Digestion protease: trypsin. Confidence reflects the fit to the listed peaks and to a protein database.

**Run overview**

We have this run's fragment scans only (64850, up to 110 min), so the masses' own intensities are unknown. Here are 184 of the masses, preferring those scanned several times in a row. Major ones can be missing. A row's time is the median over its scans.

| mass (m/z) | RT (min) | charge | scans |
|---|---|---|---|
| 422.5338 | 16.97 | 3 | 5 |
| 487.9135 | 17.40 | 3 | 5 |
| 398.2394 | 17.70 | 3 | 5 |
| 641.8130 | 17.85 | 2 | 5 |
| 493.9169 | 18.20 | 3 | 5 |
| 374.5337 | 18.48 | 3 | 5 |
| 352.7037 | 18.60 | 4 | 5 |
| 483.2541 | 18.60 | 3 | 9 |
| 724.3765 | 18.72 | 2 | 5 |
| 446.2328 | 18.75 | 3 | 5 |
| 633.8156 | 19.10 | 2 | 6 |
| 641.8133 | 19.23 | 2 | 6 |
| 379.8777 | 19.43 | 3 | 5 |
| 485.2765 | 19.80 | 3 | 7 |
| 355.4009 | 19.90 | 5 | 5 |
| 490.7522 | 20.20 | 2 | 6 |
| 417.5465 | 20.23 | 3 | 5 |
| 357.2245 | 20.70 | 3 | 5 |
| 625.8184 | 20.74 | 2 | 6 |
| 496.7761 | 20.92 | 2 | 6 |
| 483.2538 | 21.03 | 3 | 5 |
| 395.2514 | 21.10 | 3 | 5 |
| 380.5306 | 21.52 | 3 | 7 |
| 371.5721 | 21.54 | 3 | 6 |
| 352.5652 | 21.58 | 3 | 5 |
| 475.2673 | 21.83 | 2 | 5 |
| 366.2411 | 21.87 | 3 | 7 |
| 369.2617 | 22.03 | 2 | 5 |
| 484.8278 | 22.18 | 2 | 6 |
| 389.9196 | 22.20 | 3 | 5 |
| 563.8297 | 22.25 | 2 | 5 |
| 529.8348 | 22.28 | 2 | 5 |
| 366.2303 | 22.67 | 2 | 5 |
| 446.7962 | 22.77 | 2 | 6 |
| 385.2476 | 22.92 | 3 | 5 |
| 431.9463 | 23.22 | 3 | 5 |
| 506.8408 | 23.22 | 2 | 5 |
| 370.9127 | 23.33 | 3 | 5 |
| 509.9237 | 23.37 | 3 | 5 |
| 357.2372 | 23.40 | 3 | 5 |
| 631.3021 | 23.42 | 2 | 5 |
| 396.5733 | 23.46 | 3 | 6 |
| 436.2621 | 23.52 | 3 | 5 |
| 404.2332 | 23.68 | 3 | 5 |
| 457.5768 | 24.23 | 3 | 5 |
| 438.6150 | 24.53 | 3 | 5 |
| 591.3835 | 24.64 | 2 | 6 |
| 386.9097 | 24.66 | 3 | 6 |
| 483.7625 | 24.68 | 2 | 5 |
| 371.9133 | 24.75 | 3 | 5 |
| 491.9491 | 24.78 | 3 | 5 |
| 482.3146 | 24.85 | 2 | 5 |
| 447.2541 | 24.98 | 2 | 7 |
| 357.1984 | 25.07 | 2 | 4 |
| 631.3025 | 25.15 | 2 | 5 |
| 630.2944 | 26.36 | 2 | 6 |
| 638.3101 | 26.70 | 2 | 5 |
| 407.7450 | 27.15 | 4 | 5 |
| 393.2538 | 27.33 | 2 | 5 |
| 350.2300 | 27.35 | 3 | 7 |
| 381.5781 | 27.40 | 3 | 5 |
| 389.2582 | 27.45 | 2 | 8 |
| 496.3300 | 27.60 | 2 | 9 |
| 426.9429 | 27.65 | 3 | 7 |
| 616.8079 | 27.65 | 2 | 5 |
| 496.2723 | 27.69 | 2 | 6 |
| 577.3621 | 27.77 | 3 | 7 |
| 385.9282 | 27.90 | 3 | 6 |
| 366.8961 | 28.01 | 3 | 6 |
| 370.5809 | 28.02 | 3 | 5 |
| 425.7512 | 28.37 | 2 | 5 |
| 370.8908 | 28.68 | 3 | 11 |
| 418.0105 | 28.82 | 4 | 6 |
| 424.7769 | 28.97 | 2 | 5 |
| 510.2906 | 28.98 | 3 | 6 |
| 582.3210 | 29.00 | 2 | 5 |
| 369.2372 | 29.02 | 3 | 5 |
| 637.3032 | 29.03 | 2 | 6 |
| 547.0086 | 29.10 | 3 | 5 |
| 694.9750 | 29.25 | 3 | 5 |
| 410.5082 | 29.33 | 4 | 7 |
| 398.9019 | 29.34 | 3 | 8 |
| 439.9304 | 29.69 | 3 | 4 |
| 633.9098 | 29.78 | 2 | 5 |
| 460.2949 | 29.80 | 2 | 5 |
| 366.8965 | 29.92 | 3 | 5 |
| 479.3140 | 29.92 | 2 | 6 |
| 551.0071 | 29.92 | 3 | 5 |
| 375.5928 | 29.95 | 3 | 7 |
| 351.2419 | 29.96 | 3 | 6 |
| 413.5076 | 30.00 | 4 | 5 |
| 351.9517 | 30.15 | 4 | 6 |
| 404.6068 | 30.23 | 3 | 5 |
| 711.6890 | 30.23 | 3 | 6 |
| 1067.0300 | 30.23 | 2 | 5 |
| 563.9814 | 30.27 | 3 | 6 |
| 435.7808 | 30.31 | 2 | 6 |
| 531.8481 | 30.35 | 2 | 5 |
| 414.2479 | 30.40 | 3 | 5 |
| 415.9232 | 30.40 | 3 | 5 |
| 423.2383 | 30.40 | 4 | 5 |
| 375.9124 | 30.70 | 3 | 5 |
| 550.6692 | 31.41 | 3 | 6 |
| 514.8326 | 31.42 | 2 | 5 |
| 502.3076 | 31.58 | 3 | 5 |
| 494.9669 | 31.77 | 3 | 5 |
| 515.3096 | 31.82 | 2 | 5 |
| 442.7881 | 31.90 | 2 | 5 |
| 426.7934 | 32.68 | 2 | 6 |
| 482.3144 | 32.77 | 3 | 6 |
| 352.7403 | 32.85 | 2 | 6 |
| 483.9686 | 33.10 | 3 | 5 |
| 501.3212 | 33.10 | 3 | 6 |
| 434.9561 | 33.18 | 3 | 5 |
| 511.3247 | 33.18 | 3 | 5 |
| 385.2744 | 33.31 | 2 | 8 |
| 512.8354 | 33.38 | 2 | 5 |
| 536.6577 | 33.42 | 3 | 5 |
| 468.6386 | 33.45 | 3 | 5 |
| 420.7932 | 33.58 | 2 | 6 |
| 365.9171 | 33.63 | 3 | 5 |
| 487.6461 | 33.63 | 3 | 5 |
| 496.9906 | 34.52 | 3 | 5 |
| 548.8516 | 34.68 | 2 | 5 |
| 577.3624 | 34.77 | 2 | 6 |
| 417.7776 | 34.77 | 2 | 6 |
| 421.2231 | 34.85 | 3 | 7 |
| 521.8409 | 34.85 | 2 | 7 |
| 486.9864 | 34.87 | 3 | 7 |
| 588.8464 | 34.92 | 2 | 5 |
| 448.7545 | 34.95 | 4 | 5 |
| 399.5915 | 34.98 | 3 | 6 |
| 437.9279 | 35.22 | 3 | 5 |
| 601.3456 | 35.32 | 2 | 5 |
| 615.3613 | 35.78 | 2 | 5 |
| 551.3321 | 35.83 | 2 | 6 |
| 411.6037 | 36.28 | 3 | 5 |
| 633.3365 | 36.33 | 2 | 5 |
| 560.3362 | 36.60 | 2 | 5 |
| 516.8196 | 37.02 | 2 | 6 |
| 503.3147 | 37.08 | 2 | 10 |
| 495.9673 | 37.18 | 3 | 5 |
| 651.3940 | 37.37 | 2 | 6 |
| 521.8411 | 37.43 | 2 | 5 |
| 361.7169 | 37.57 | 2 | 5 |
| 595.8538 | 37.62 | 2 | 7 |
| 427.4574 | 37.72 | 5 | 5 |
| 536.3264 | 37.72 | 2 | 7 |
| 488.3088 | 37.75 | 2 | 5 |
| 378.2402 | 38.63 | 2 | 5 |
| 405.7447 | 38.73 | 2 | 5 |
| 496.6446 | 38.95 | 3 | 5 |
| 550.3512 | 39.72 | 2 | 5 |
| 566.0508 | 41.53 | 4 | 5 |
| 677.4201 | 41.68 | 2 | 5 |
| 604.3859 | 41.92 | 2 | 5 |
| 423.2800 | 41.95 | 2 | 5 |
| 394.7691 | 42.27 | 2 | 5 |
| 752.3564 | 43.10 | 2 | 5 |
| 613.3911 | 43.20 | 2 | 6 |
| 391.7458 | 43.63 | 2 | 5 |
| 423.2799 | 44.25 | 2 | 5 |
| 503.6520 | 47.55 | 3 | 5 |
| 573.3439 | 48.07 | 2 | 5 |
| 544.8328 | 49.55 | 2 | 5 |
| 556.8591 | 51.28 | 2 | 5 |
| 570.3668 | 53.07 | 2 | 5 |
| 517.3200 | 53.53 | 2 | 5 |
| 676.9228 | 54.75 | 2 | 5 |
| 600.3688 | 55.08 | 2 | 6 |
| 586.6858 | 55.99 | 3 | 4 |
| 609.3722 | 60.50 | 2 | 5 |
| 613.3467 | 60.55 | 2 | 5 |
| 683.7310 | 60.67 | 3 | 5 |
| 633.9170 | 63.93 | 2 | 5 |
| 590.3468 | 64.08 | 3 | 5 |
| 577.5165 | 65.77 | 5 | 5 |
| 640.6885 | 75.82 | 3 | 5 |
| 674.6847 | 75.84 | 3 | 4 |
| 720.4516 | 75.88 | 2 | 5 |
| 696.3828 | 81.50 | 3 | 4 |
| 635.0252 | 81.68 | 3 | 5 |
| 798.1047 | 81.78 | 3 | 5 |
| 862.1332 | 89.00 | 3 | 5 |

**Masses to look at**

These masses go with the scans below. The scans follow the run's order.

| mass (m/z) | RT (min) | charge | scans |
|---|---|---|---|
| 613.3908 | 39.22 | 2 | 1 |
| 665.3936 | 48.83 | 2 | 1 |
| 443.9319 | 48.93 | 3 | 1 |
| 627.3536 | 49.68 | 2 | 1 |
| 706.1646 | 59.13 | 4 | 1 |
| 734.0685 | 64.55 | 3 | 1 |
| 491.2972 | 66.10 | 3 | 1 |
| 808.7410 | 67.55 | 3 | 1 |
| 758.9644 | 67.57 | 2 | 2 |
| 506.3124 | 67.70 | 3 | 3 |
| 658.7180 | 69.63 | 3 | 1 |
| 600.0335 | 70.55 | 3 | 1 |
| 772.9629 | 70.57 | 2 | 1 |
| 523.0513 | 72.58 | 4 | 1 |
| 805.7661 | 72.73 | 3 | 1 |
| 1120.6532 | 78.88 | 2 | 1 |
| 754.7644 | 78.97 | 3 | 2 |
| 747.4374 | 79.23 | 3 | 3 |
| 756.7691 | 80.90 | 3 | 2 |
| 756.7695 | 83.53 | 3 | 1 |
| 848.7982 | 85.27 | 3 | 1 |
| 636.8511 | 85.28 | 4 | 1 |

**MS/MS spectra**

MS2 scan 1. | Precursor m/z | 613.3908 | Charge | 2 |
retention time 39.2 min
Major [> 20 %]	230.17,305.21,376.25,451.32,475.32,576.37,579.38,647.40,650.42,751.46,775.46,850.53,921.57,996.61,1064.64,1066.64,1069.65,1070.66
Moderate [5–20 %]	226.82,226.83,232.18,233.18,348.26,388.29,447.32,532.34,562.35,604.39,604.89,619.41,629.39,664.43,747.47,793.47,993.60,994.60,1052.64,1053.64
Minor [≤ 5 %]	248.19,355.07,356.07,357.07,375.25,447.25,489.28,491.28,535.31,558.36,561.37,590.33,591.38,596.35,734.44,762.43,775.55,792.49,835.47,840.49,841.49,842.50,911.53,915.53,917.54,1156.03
Possible sequences:
* [TMTpro]-AVTAAGK[TMTpro]: 0.80
Labelled peaks:
y1: 451.32
y3: 579.38
y4: 650.42
y5: 751.46
y6: 850.53
b1: 376.25
b2: 475.32
b3: 576.37
b4: 647.40
b6: 775.46
y3-H2O: 561.37
y3-NH3: 562.35
y5-NH3: 734.44
b3-H2O: 558.36
b4-H2O: 629.39
a1: 348.26
a2: 447.32
a4: 619.41
a6: 747.47
tag ion: 305.21

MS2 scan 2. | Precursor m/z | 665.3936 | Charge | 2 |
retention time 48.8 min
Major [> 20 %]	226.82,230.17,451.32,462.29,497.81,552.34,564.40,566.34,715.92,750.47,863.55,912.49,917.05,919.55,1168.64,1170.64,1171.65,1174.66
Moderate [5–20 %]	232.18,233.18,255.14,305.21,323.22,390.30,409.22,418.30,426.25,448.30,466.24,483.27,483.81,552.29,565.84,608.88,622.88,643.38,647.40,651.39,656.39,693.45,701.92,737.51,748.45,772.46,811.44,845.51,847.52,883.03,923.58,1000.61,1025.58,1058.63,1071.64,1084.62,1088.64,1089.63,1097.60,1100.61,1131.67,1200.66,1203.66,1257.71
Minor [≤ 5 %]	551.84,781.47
Possible sequences:
* [TMTpro]-LTGATVGPGPR: 0.90
Labelled peaks:
y4: 426.25
y5: 483.27
y9: 811.44
y10: 912.49
b1: 418.30
b4: 647.40
b5: 748.45
b6: 847.52
y2-NH3: 255.14
y4-NH3: 409.22
y5-NH3: 466.24
a1: 390.30
p-H2O²⁺: 656.39
tag ion: 305.21
Likely also present: [TMTpro]-K[TMTpro]GEAHIGELK[TMTpro], charge 3, m/z 665.41; its peaks: y1 451.32, y2 564.40, y3 693.45, y4 750.47, y5 863.55, b3 923.58, y6 1000.61, y7 1071.64, b5 1131.67, y9 1257.71

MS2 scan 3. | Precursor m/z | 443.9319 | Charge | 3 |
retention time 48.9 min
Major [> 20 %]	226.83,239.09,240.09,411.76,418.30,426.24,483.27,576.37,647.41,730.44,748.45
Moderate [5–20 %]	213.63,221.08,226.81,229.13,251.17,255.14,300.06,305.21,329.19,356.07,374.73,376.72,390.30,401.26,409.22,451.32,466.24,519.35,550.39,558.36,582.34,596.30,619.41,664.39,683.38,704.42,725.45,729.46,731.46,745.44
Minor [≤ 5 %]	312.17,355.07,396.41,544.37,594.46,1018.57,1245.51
Same neutral mass as scan 2, at another charge and at about the same time. The peaks in common include scan 2's b1, b4, b5, y4 and y5.
Possible sequences:
* [TMTpro]-LTGATVGPGPR: 0.99
Labelled peaks:
y3: 329.19
y4: 426.24
y4²⁺: 213.63
y5: 483.27
y6: 582.34
y7: 683.38
b1: 418.30
b2: 519.35
b3: 576.37
b4: 647.41
b5: 748.45
y2-NH3: 255.14
y3-NH3: 312.17
y4-NH3: 409.22
y5-NH3: 466.24
b3-H2O: 558.36
b5-H2O: 730.44
a1: 390.30
a4: 619.41
tag ion: 305.21

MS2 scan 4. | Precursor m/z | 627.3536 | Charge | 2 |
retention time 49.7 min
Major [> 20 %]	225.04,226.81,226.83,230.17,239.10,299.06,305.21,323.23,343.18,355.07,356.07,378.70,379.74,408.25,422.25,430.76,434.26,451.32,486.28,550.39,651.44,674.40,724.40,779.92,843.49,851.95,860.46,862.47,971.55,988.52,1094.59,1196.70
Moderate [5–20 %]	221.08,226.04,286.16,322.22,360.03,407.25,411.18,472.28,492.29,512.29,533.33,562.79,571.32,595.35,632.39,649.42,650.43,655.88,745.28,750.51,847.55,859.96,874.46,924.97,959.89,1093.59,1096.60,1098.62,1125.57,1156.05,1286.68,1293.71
Possible sequences: no confident match

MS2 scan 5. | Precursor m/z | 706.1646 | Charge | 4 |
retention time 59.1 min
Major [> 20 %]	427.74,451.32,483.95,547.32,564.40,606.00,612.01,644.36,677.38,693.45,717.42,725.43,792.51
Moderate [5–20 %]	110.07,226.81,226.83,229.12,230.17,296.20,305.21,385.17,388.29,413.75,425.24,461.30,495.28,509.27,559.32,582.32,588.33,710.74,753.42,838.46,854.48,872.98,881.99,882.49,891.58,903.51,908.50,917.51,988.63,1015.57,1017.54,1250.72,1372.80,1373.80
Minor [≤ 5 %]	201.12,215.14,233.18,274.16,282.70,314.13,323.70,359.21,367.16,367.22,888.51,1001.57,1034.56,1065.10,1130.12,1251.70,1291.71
Possible sequences:
* [TMTpro]-NQVAHYK[TMTpro]PESAPVVEIK[TMTpro]: 0.99
Labelled peaks:
y1: 451.32
y2: 564.40
y2²⁺: 282.70
y3: 693.45
y4: 792.51
y5: 891.58
y6: 988.63
y10: 1372.80
b2: 547.32
b4: 717.42
b5: 854.48
b5²⁺: 427.74
b6: 1017.54
b6²⁺: 509.27
b7²⁺: 725.43
b7³⁺: 483.95
b9³⁺: 559.32
b10²⁺: 881.99
b10³⁺: 588.33
b11²⁺: 917.51
b11³⁺: 612.01
b12³⁺: 644.36
b13²⁺: 1015.57
b13³⁺: 677.38
b14²⁺: 1065.10
b15³⁺: 753.42
b10-H2O²⁺: 872.98
b11-H2O²⁺: 908.50
VE-CO internal: 201.12
VE internal: 229.12
PVV internal: 296.20
PES internal: 314.13
PESA internal: 385.17
PVVE internal: 425.24
immonium H: 110.07
tag ion: 305.21
b10²⁺ 13C: 882.49
y10 13C: 1373.80

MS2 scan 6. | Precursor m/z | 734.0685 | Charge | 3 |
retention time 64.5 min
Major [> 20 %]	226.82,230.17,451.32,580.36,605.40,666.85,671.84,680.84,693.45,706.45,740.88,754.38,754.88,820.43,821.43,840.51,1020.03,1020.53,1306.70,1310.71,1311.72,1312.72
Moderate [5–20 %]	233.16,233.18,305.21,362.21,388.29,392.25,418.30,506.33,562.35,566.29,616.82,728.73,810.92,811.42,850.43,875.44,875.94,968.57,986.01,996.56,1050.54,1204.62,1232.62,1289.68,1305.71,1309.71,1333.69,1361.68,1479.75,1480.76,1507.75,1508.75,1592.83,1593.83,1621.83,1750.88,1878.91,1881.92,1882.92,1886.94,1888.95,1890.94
Possible sequences:
* [TMTpro]-FRDGSYTTQFIEK[TMTpro]: 0.99
Labelled peaks:
y1: 451.32
y2: 580.36
y3: 693.45
y4: 840.51
y5: 968.57
b3²⁺: 362.21
b7²⁺: 566.29
b8: 1232.62
b8²⁺: 616.82
b9²⁺: 680.84
b10: 1507.75
b10²⁺: 754.38
b11²⁺: 810.92
b12²⁺: 875.44
y2-H2O: 562.35
b5-NH3: 850.43
b9-H2O²⁺: 671.84
a8: 1204.62
a10: 1479.75
tag ion: 305.21
b10²⁺ 13C: 754.88
b11²⁺ 13C: 811.42
b12²⁺ 13C: 875.94
a10 13C: 1480.76
b10 13C: 1508.75

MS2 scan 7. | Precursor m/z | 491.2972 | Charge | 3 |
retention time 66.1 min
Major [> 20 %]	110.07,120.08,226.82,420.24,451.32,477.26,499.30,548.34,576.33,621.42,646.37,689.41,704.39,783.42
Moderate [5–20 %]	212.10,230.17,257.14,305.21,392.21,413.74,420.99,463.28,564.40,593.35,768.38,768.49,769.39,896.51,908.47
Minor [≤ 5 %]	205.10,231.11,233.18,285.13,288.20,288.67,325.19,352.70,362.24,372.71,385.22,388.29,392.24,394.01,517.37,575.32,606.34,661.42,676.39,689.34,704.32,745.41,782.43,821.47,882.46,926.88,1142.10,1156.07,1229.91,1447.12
Possible sequences:
* [TMTpro]-DGVQFGLK[TMTpro]: 0.99
Labelled peaks:
y1: 451.32
y2: 564.40
y3: 621.42
y4: 768.49
b1: 420.24
b2: 477.26
b3: 576.33
b4: 704.39
b6: 908.47
a1: 392.24
a3: 548.34
a4: 676.39
FG internal: 205.10
immonium F: 120.08
tag ion: 305.21
Likely also present: [TMTpro]-DGVIHFPNIR, charge 3, m/z 491.28; its peaks: y2 288.20, y4 499.30, y5 646.37, b4 689.41, y6 783.42, y7 896.51

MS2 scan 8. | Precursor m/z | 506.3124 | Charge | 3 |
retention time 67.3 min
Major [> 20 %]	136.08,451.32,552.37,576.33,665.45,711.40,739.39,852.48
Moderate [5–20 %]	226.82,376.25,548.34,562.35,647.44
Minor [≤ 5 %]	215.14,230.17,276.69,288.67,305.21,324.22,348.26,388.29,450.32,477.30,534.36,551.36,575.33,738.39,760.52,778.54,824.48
Possible sequences:
* [TMTpro]-AEAYILTK[TMTpro]: 0.99
Labelled peaks:
y1: 451.32
y2: 552.37
y2²⁺: 276.69
y3: 665.45
y4: 778.54
b1: 376.25
b3: 576.33
b4: 739.39
b5: 852.48
y2-H2O: 534.36
y3-H2O: 647.44
y3-H2O²⁺: 324.22
y4-H2O: 760.52
a1: 348.26
a2: 477.30
a3: 548.34
a4: 711.40
a5: 824.48
LT internal: 215.14
immonium Y: 136.08
tag ion: 305.21

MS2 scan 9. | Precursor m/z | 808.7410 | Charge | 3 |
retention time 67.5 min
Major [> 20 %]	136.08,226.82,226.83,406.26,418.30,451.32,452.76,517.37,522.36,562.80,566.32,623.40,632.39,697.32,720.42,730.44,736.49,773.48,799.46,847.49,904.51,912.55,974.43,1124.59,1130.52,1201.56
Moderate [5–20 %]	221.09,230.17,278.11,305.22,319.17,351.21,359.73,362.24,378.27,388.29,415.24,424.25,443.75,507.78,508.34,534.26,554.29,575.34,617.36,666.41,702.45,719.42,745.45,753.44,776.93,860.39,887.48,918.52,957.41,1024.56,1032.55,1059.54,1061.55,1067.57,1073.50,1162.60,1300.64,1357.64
Possible sequences:
* [TMTpro]-LVDSQGYGVAGVNYYTNSGR: 0.99
Labelled peaks:
y3: 319.17
y5: 534.26
y6: 697.32
y7: 860.39
y8: 974.43
y9: 1073.50
y10: 1130.52
y11: 1201.56
y12: 1300.64
y13: 1357.64
b1: 418.30
b2: 517.37
b3: 632.39
b4: 719.42
b5: 847.49
b6: 904.51
b7: 1067.57
b8: 1124.59
y8-NH3: 957.41
b6-NH3: 887.48
GYG internal: 278.11
immonium Y: 136.08
tag ion: 305.22

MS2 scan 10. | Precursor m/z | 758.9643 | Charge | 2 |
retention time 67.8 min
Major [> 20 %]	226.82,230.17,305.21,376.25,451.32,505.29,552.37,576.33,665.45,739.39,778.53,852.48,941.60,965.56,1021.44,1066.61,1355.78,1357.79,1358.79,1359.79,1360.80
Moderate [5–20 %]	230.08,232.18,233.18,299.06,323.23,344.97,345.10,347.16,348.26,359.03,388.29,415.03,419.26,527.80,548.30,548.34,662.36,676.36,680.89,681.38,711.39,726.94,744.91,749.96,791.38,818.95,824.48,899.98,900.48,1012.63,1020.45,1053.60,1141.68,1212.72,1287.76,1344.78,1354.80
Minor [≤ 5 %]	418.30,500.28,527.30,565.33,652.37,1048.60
Same neutral mass as scan 8, in a different charge state and at about the same time. The peaks in common include scan 8's b1, b3, b4, b5, y1, y2, y3 and y4.
Possible sequences:
* [TMTpro]-AEAYILTK[TMTpro]: 0.99
Labelled peaks:
y1: 451.32
y2: 552.37
y3: 665.45
y4: 778.53
y5: 941.60
y6: 1012.63
y7: 1141.68
b1: 376.25
b2: 505.29
b3: 576.33
b4: 739.39
b5: 852.48
b6: 965.56
b7: 1066.61
b7-H2O: 1048.60
a1: 348.26
a4: 711.39
a5: 824.48
p-H2O²⁺: 749.96
tag ion: 305.21

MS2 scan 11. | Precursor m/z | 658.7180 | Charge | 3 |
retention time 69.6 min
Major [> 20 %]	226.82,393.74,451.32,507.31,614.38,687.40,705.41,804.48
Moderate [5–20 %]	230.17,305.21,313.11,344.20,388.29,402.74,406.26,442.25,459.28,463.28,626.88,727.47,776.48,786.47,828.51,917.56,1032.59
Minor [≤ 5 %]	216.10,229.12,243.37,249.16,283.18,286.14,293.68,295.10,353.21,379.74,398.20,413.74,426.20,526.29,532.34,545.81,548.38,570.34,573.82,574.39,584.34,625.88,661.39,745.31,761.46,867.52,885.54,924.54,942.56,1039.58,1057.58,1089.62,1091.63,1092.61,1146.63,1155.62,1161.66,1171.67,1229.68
Possible sequences:
* [TMTpro]-TTPTVLDGGTLYK[TMTpro]: 0.99
Labelled peaks:
y1: 451.32
y2: 614.38
y3: 727.47
y5: 885.54
y6: 942.56
y7: 1057.58
b1: 406.26
b2: 507.31
b4: 705.41
b5: 804.48
b6: 917.56
b7: 1032.59
b9: 1146.63
y5-H2O: 867.52
y6-H2O: 924.54
y7-H2O: 1039.58
b4-H2O: 687.40
b5-H2O: 786.47
b10-H2O: 1229.68
a5: 776.48
GGT internal: 216.10
LD internal: 229.12
LDG internal: 286.14
PTVLD internal: 526.29
tag ion: 305.21

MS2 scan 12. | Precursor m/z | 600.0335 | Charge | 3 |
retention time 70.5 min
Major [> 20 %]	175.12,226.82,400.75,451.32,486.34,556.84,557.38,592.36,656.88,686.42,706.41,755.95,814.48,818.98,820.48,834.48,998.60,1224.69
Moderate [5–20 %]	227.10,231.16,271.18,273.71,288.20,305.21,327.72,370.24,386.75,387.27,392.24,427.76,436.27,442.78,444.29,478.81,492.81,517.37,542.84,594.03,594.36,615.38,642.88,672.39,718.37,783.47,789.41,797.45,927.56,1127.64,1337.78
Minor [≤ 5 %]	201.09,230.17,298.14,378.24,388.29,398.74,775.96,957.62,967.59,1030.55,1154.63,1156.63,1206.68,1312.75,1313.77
Possible sequences:
* [TMTpro]-RLPEALQAEVVLR: 0.99
Labelled peaks:
y1: 175.12
y2: 288.20
y3: 387.27
y4: 486.34
y5: 615.38
y6: 686.42
y7: 814.48
y8: 927.56
y9: 998.60
y10: 1127.64
y11: 1224.69
y12: 1337.78
b1²⁺: 231.16
b4²⁺: 400.75
b5²⁺: 436.27
b6²⁺: 492.81
b7²⁺: 556.84
b8²⁺: 592.36
b9: 1312.75
b9²⁺: 656.88
b10²⁺: 706.41
b11²⁺: 755.95
y2-NH3: 271.18
y3-NH3: 370.24
y7-NH3: 797.45
y7-H2O²⁺: 398.74
y11-H2O: 1206.68
b2-NH3: 557.38
b3-NH3²⁺: 327.72
b4-NH3: 783.47
b4-NH3²⁺: 392.24
b5-NH3²⁺: 427.76
b6-NH3: 967.59
p-H2O³⁺: 594.03
p-NH3³⁺: 594.36
EA internal: 201.09
PE internal: 227.10
PEA internal: 298.14
tag ion: 305.21

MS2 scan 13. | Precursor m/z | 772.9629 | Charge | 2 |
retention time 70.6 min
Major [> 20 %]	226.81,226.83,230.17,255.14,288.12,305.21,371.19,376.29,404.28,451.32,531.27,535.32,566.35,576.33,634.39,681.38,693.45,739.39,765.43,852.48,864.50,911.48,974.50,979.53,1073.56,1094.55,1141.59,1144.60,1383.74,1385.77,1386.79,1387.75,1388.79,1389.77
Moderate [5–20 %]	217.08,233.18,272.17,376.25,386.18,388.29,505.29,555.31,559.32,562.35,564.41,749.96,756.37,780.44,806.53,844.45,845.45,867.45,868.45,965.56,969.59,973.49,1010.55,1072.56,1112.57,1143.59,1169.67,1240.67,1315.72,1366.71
Relative to scan 8, this peptide measures about 28.00 Da heavier. The peaks in common include scan 8's b1, b3, b4, b5 and y1. Shifted by that mass: scan 8's y3 to 693.45, y4 to 806.53.
Possible sequences:
* [TMTpro]-AEAYILT[Formyl]K[TMTpro]: 0.90
Labelled peaks:
y1: 451.32
y3: 693.45
y4: 806.53
y5: 969.59
y7: 1169.67
b1: 376.25
b2: 505.29
b3: 576.33
b4: 739.39
b5: 852.48
b6: 965.56
y2-H2O: 562.35
tag ion: 305.21

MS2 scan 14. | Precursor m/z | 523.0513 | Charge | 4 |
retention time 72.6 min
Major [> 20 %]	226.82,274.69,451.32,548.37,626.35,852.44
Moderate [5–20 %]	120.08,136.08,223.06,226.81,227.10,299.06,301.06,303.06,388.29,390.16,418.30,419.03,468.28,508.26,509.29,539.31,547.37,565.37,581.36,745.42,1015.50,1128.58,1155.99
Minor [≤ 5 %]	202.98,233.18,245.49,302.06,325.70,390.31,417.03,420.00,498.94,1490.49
Possible sequences:
* [TMTpro]-YASPEYIQATLPK[TMTpro]: 0.99
Labelled peaks:
y1: 451.32
y2: 548.37
y2²⁺: 274.69
b1: 468.28
b2: 539.31
b3: 626.35
b5: 852.44
b6: 1015.50
b7: 1128.58
PE internal: 227.10
PEY internal: 390.16
immonium Y: 136.08

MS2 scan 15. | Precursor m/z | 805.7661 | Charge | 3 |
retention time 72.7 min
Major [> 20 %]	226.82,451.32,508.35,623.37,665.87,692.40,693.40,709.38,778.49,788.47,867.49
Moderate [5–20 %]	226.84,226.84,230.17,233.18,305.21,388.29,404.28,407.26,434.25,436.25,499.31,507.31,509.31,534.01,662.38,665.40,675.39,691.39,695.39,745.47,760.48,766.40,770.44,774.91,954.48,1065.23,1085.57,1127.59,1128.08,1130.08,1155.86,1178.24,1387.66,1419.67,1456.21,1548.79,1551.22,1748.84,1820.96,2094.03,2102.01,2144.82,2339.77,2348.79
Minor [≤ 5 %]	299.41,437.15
Possible sequences:
* [TMTpro]-MK[TMTpro]EFGESMPFDGK[TMTpro]: 0.99
Labelled peaks:
y1: 451.32
y2: 508.35
y3: 623.37
y4: 770.44
y5: 867.49
y5²⁺: 434.25
y7: 1085.57
b1: 436.25
b3²⁺: 499.31
b6²⁺: 665.87
b7²⁺: 709.38
b8: 1548.79
b8²⁺: 774.91
b11²⁺: 954.48
b8-NH3²⁺: 766.40
tag ion: 305.21

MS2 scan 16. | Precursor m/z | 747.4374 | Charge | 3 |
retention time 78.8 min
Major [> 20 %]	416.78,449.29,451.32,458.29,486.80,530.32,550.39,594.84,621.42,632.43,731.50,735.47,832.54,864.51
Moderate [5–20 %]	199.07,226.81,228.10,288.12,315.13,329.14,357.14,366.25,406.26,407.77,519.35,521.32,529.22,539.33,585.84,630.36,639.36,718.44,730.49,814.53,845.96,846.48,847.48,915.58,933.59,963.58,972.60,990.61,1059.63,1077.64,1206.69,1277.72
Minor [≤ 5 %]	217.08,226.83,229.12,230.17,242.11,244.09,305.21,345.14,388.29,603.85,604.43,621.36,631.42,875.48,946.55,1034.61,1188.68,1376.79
Possible sequences:
* [TMTpro]-TLLVTTGSEAVENAVK[TMTpro]: 0.99
Labelled peaks:
y1: 451.32
y2: 550.39
y3: 621.42
y4: 735.47
y5: 864.51
y6: 963.58
y7: 1034.61
b1: 406.26
b2: 519.35
b3: 632.43
b4: 731.50
b5: 832.54
b6: 933.59
b7: 990.61
b8: 1077.64
b9: 1206.69
b10: 1277.72
b11: 1376.79
y4-NH3: 718.44
y5-NH3: 847.48
y6-NH3: 946.55
b5-H2O: 814.53
b6-H2O: 915.58
b7-H2O: 972.60
b8-H2O: 1059.63
b9-H2O: 1188.68
a3: 604.43
SE-H2O internal: 199.07
SE internal: 217.08
VE internal: 229.12
EN internal: 244.09
SEA internal: 288.12
ENA internal: 315.13
GSEA internal: 345.14
tag ion: 305.21

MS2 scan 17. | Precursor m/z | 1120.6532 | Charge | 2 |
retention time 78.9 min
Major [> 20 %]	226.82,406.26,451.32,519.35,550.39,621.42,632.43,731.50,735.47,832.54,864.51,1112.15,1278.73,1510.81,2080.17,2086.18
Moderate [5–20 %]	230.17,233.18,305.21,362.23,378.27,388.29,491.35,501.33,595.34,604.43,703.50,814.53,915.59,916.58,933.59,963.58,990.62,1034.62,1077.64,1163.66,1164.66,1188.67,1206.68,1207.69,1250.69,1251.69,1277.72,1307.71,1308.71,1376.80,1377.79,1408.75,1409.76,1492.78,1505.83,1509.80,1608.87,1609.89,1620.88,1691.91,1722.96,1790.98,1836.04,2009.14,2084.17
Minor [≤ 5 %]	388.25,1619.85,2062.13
The same neutral mass as scan 16, at another charge and at about the same time. Recurring here: that scan's b11, y1, y2, y3, y4, y5, y6 and y7.
Possible sequences:
* [TMTpro]-TLLVTTGSEAVENAVK[TMTpro]: 0.99
Labelled peaks:
y1: 451.32
y2: 550.39
y3: 621.42
y4: 735.47
y5: 864.51
y6: 963.58
y7: 1034.62
y8: 1163.66
y9: 1250.69
y10: 1307.71
y11: 1408.75
y12: 1509.80
y13: 1608.87
b1: 406.26
b2: 519.35
b3: 632.43
b4: 731.50
b5: 832.54
b6: 933.59
b8: 1077.64
b9: 1206.68
b10: 1277.72
b11: 1376.80
b12: 1505.83
y12-NH3: 1492.78
b2-H2O: 501.33
b5-H2O: 814.53
b6-H2O: 915.59
b9-H2O: 1188.67
a1: 378.27
a2: 491.35
a3: 604.43
a4: 703.50
p-NH3²⁺: 1112.15
tag ion: 305.21
b6-H2O 13C: 916.58
y8 13C: 1164.66
b9 13C: 1207.69
y9 13C: 1251.69
b10 13C: 1278.73
y10 13C: 1308.71
b11 13C: 1377.79
y11 13C: 1409.76
y12 13C: 1510.81

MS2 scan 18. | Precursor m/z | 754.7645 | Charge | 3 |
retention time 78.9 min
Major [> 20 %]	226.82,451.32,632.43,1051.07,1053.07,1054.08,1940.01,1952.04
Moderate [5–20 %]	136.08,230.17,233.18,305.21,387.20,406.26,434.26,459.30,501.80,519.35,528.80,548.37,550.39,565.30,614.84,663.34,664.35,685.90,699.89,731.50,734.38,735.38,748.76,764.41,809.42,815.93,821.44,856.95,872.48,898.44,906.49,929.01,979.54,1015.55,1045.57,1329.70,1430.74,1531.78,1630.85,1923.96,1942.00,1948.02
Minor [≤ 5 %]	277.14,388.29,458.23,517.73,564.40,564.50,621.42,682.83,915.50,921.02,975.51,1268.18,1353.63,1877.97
Against scan 17, this peptide measures about 21.98 Da heavier. Shared peaks include scan 17's b1, b2, b3, b4, y1, y2 and y3. Moved by the same mass: scan 17's y10 to 1329.70, y11 to 1430.74, y12 to 1531.78, y13 to 1630.85.
Possible sequences:
* [TMTpro]-TLLVTTGSEAVENAVK[TMTpro] + a sodium ion in place of a proton (+21.982 Da) (site open): 0.90
Labelled peaks:
y1: 451.32
y2: 550.39
y3: 621.42
y10: 1329.70
y11: 1430.74
y12: 1531.78
y13: 1630.85
y13²⁺: 815.93
y14²⁺: 872.48
y15²⁺: 929.01
b1: 406.26
b2: 519.35
b3: 632.43
b4: 731.50
p-H2O³⁺: 748.76
tag ion: 305.21

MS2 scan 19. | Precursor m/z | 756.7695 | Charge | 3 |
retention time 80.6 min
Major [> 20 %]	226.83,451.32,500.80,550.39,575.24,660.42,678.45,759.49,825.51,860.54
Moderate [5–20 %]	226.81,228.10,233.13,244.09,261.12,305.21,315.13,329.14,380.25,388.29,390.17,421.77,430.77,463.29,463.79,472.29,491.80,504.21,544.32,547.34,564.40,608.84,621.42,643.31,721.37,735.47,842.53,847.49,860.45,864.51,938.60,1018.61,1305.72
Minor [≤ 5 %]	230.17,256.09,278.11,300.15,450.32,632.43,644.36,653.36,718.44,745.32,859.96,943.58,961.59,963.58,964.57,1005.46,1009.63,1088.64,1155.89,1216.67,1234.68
Compared with scan 17, this peptide measures about 27.99 Da heavier. Shared peaks include that scan's y1, y2, y3, y4, y5 and y6. Shifted by that mass: scan 17's b2 to 547.34, b3 to 660.42, b4 to 759.49, b5 to 860.54, b6 to 961.59.
Possible sequences:
* [TMTpro]-T[Formyl]LLVTTGSEAVENAVK[TMTpro]: 0.90
Labelled peaks:
y1: 451.32
y2: 550.39
y3: 621.42
y4: 735.47
y5: 864.51
y6: 963.58
b2: 547.34
b3: 660.42
b4: 759.49
b5: 860.54
b6: 961.59
b7: 1018.61
b9: 1234.68
b10: 1305.72
y4-NH3: 718.44
y5-NH3: 847.49
b5-H2O: 842.53
b6-H2O: 943.58
b9-H2O: 1216.67
a3: 632.43
EN internal: 244.09
EAV internal: 300.15
ENA internal: 315.13
tag ion: 305.21

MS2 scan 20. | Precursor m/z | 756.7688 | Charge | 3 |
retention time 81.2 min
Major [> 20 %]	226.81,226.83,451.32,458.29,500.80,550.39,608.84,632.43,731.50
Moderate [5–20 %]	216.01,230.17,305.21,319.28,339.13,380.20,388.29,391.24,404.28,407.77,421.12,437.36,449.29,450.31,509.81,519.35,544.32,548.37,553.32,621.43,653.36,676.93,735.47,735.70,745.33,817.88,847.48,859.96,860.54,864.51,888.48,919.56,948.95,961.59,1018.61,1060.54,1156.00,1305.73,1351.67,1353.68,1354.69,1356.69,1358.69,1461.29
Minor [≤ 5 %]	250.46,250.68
Same precursor as scan 19. A modification may sit on another residue here, which would move the fragments between the two sites. Shared peaks include that scan's b6, b7, b10, y1, y2, y3, y4 and y5.
Possible sequences:
* [TMTpro]-TLLVT[Formyl]TGSEAVENAVK[TMTpro]: 0.85
Labelled peaks:
y1: 451.32
y2: 550.39
y3: 621.43
y4: 735.47
y5: 864.51
b2: 519.35
b3: 632.43
b4: 731.50
b5: 860.54
b6: 961.59
b7: 1018.61
b10: 1305.73
y5-NH3: 847.48
tag ion: 305.21

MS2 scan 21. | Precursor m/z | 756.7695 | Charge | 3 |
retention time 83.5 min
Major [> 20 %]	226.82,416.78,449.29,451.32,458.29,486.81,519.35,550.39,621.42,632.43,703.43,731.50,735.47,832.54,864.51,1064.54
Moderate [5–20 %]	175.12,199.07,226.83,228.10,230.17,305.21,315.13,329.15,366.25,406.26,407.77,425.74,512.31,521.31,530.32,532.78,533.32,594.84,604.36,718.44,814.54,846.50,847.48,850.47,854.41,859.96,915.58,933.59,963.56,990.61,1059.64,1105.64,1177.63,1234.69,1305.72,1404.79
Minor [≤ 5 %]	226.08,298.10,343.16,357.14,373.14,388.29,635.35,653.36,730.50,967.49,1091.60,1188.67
The same precursor as scan 19, but 3 min later. A modification may sit on another residue here, which would move the fragments between the two sites. Recurring here: that scan's b9, b10, y1, y2, y3, y4 and y5.
Possible sequences:
* [TMTpro]-TLLVTTGS[Formyl]EAVENAVK[TMTpro]: 0.90
Labelled peaks:
y1: 451.32
y2: 550.39
y3: 621.42
y4: 735.47
y5: 864.51
b1: 406.26
b2: 519.35
b3: 632.43
b4: 731.50
b5: 832.54
b6: 933.59
b7: 990.61
b8: 1105.64
b9: 1234.69
b10: 1305.72
b11: 1404.79
y4-NH3: 718.44
y5-H2O: 846.50
y5-NH3: 847.48
b5-H2O: 814.54
b6-H2O: 915.58
ENA internal: 315.13
VEN internal: 343.16
GS[Formyl]EA internal: 373.14
tag ion: 305.21

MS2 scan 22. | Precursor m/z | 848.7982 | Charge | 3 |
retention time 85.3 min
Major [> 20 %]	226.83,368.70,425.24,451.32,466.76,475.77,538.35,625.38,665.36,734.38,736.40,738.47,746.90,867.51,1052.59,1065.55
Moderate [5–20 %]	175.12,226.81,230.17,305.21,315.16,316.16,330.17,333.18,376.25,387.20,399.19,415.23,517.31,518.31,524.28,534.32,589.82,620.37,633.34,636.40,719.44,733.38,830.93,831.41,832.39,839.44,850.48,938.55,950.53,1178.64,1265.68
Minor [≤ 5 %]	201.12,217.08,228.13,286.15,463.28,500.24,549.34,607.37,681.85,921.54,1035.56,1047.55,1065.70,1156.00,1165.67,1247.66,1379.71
Possible sequences:
* [TMTpro]-ASAMAITDISNLNAELSSK[TMTpro]: 0.99
Labelled peaks:
y1: 451.32
y2: 538.35
y3: 625.38
y4: 738.47
y5: 867.51
y6: 938.55
y7: 1052.59
y8: 1165.67
b1: 376.25
b2: 463.28
b3: 534.32
b4: 665.36
b5: 736.40
b7: 950.53
b8: 1065.55
b9: 1178.64
b10: 1265.68
b11: 1379.71
y3-H2O: 607.37
y5-NH3: 850.48
y7-NH3: 1035.56
y13-H2O²⁺: 839.44
b8-H2O: 1047.55
b10-H2O: 1247.66
IS internal: 201.12
TD internal: 217.08
NL internal: 228.13
ISN internal: 315.16
ITD internal: 330.17
tag ion: 305.21

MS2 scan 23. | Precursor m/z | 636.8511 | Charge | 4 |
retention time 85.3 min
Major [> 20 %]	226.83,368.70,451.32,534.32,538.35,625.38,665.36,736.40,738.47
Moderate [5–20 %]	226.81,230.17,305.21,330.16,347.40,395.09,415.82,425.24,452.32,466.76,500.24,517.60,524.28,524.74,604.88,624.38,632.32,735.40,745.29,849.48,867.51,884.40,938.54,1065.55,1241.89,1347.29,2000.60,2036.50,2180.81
Same neutral mass as scan 22, in a different charge state and at about the same time. Recurring here: scan 22's b5, b8, y1, y2, y3, y4, y5 and y6.
Possible sequences:
* [TMTpro]-ASAMAITDISNLNAELSSK[TMTpro]: 0.99
Labelled peaks:
y1: 451.32
y2: 538.35
y3: 625.38
y4: 738.47
y5: 867.51
y6: 938.54
b3: 534.32
b4: 665.36
b5: 736.40
b6: 849.48
b8: 1065.55
ITD internal: 330.16
tag ion: 305.21

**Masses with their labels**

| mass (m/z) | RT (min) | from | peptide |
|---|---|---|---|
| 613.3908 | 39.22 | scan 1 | [TMTpro]-AVTAAGK[TMTpro] (uncertain) |
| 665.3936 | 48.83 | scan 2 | [TMTpro]-LTGATVGPGPR |
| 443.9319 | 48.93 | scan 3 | [TMTpro]-LTGATVGPGPR |
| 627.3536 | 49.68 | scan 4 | no label |
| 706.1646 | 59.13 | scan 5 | [TMTpro]-NQVAHYK[TMTpro]PESAPVVEIK[TMTpro] |
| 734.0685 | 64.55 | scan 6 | [TMTpro]-FRDGSYTTQFIEK[TMTpro] |
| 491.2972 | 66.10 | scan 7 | [TMTpro]-DGVQFGLK[TMTpro] |
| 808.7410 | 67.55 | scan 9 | [TMTpro]-LVDSQGYGVAGVNYYTNSGR |
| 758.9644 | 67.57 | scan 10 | [TMTpro]-AEAYILTK[TMTpro] |
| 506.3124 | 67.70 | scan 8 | [TMTpro]-AEAYILTK[TMTpro] |
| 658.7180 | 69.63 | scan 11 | [TMTpro]-TTPTVLDGGTLYK[TMTpro] |
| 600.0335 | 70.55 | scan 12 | [TMTpro]-RLPEALQAEVVLR |
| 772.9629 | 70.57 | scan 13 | [TMTpro]-AEAYILT[Formyl]K[TMTpro] |
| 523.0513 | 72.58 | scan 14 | [TMTpro]-YASPEYIQATLPK[TMTpro] |
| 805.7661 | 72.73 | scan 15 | [TMTpro]-MK[TMTpro]EFGESMPFDGK[TMTpro] |
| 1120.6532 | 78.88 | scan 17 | [TMTpro]-TLLVTTGSEAVENAVK[TMTpro] |
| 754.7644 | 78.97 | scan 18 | [TMTpro]-TLLVTTGSEAVENAVK[TMTpro] + a sodium ion in place of a proton (+21.982 Da) (site open) |
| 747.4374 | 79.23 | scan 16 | [TMTpro]-TLLVTTGSEAVENAVK[TMTpro] |
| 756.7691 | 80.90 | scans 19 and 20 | [TMTpro]-T[Formyl]LLVTTGSEAVENAVK[TMTpro] |
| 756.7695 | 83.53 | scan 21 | [TMTpro]-TLLVTTGS[Formyl]EAVENAVK[TMTpro] |
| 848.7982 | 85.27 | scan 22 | [TMTpro]-ASAMAITDISNLNAELSSK[TMTpro] |
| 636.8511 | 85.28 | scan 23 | [TMTpro]-ASAMAITDISNLNAELSSK[TMTpro] |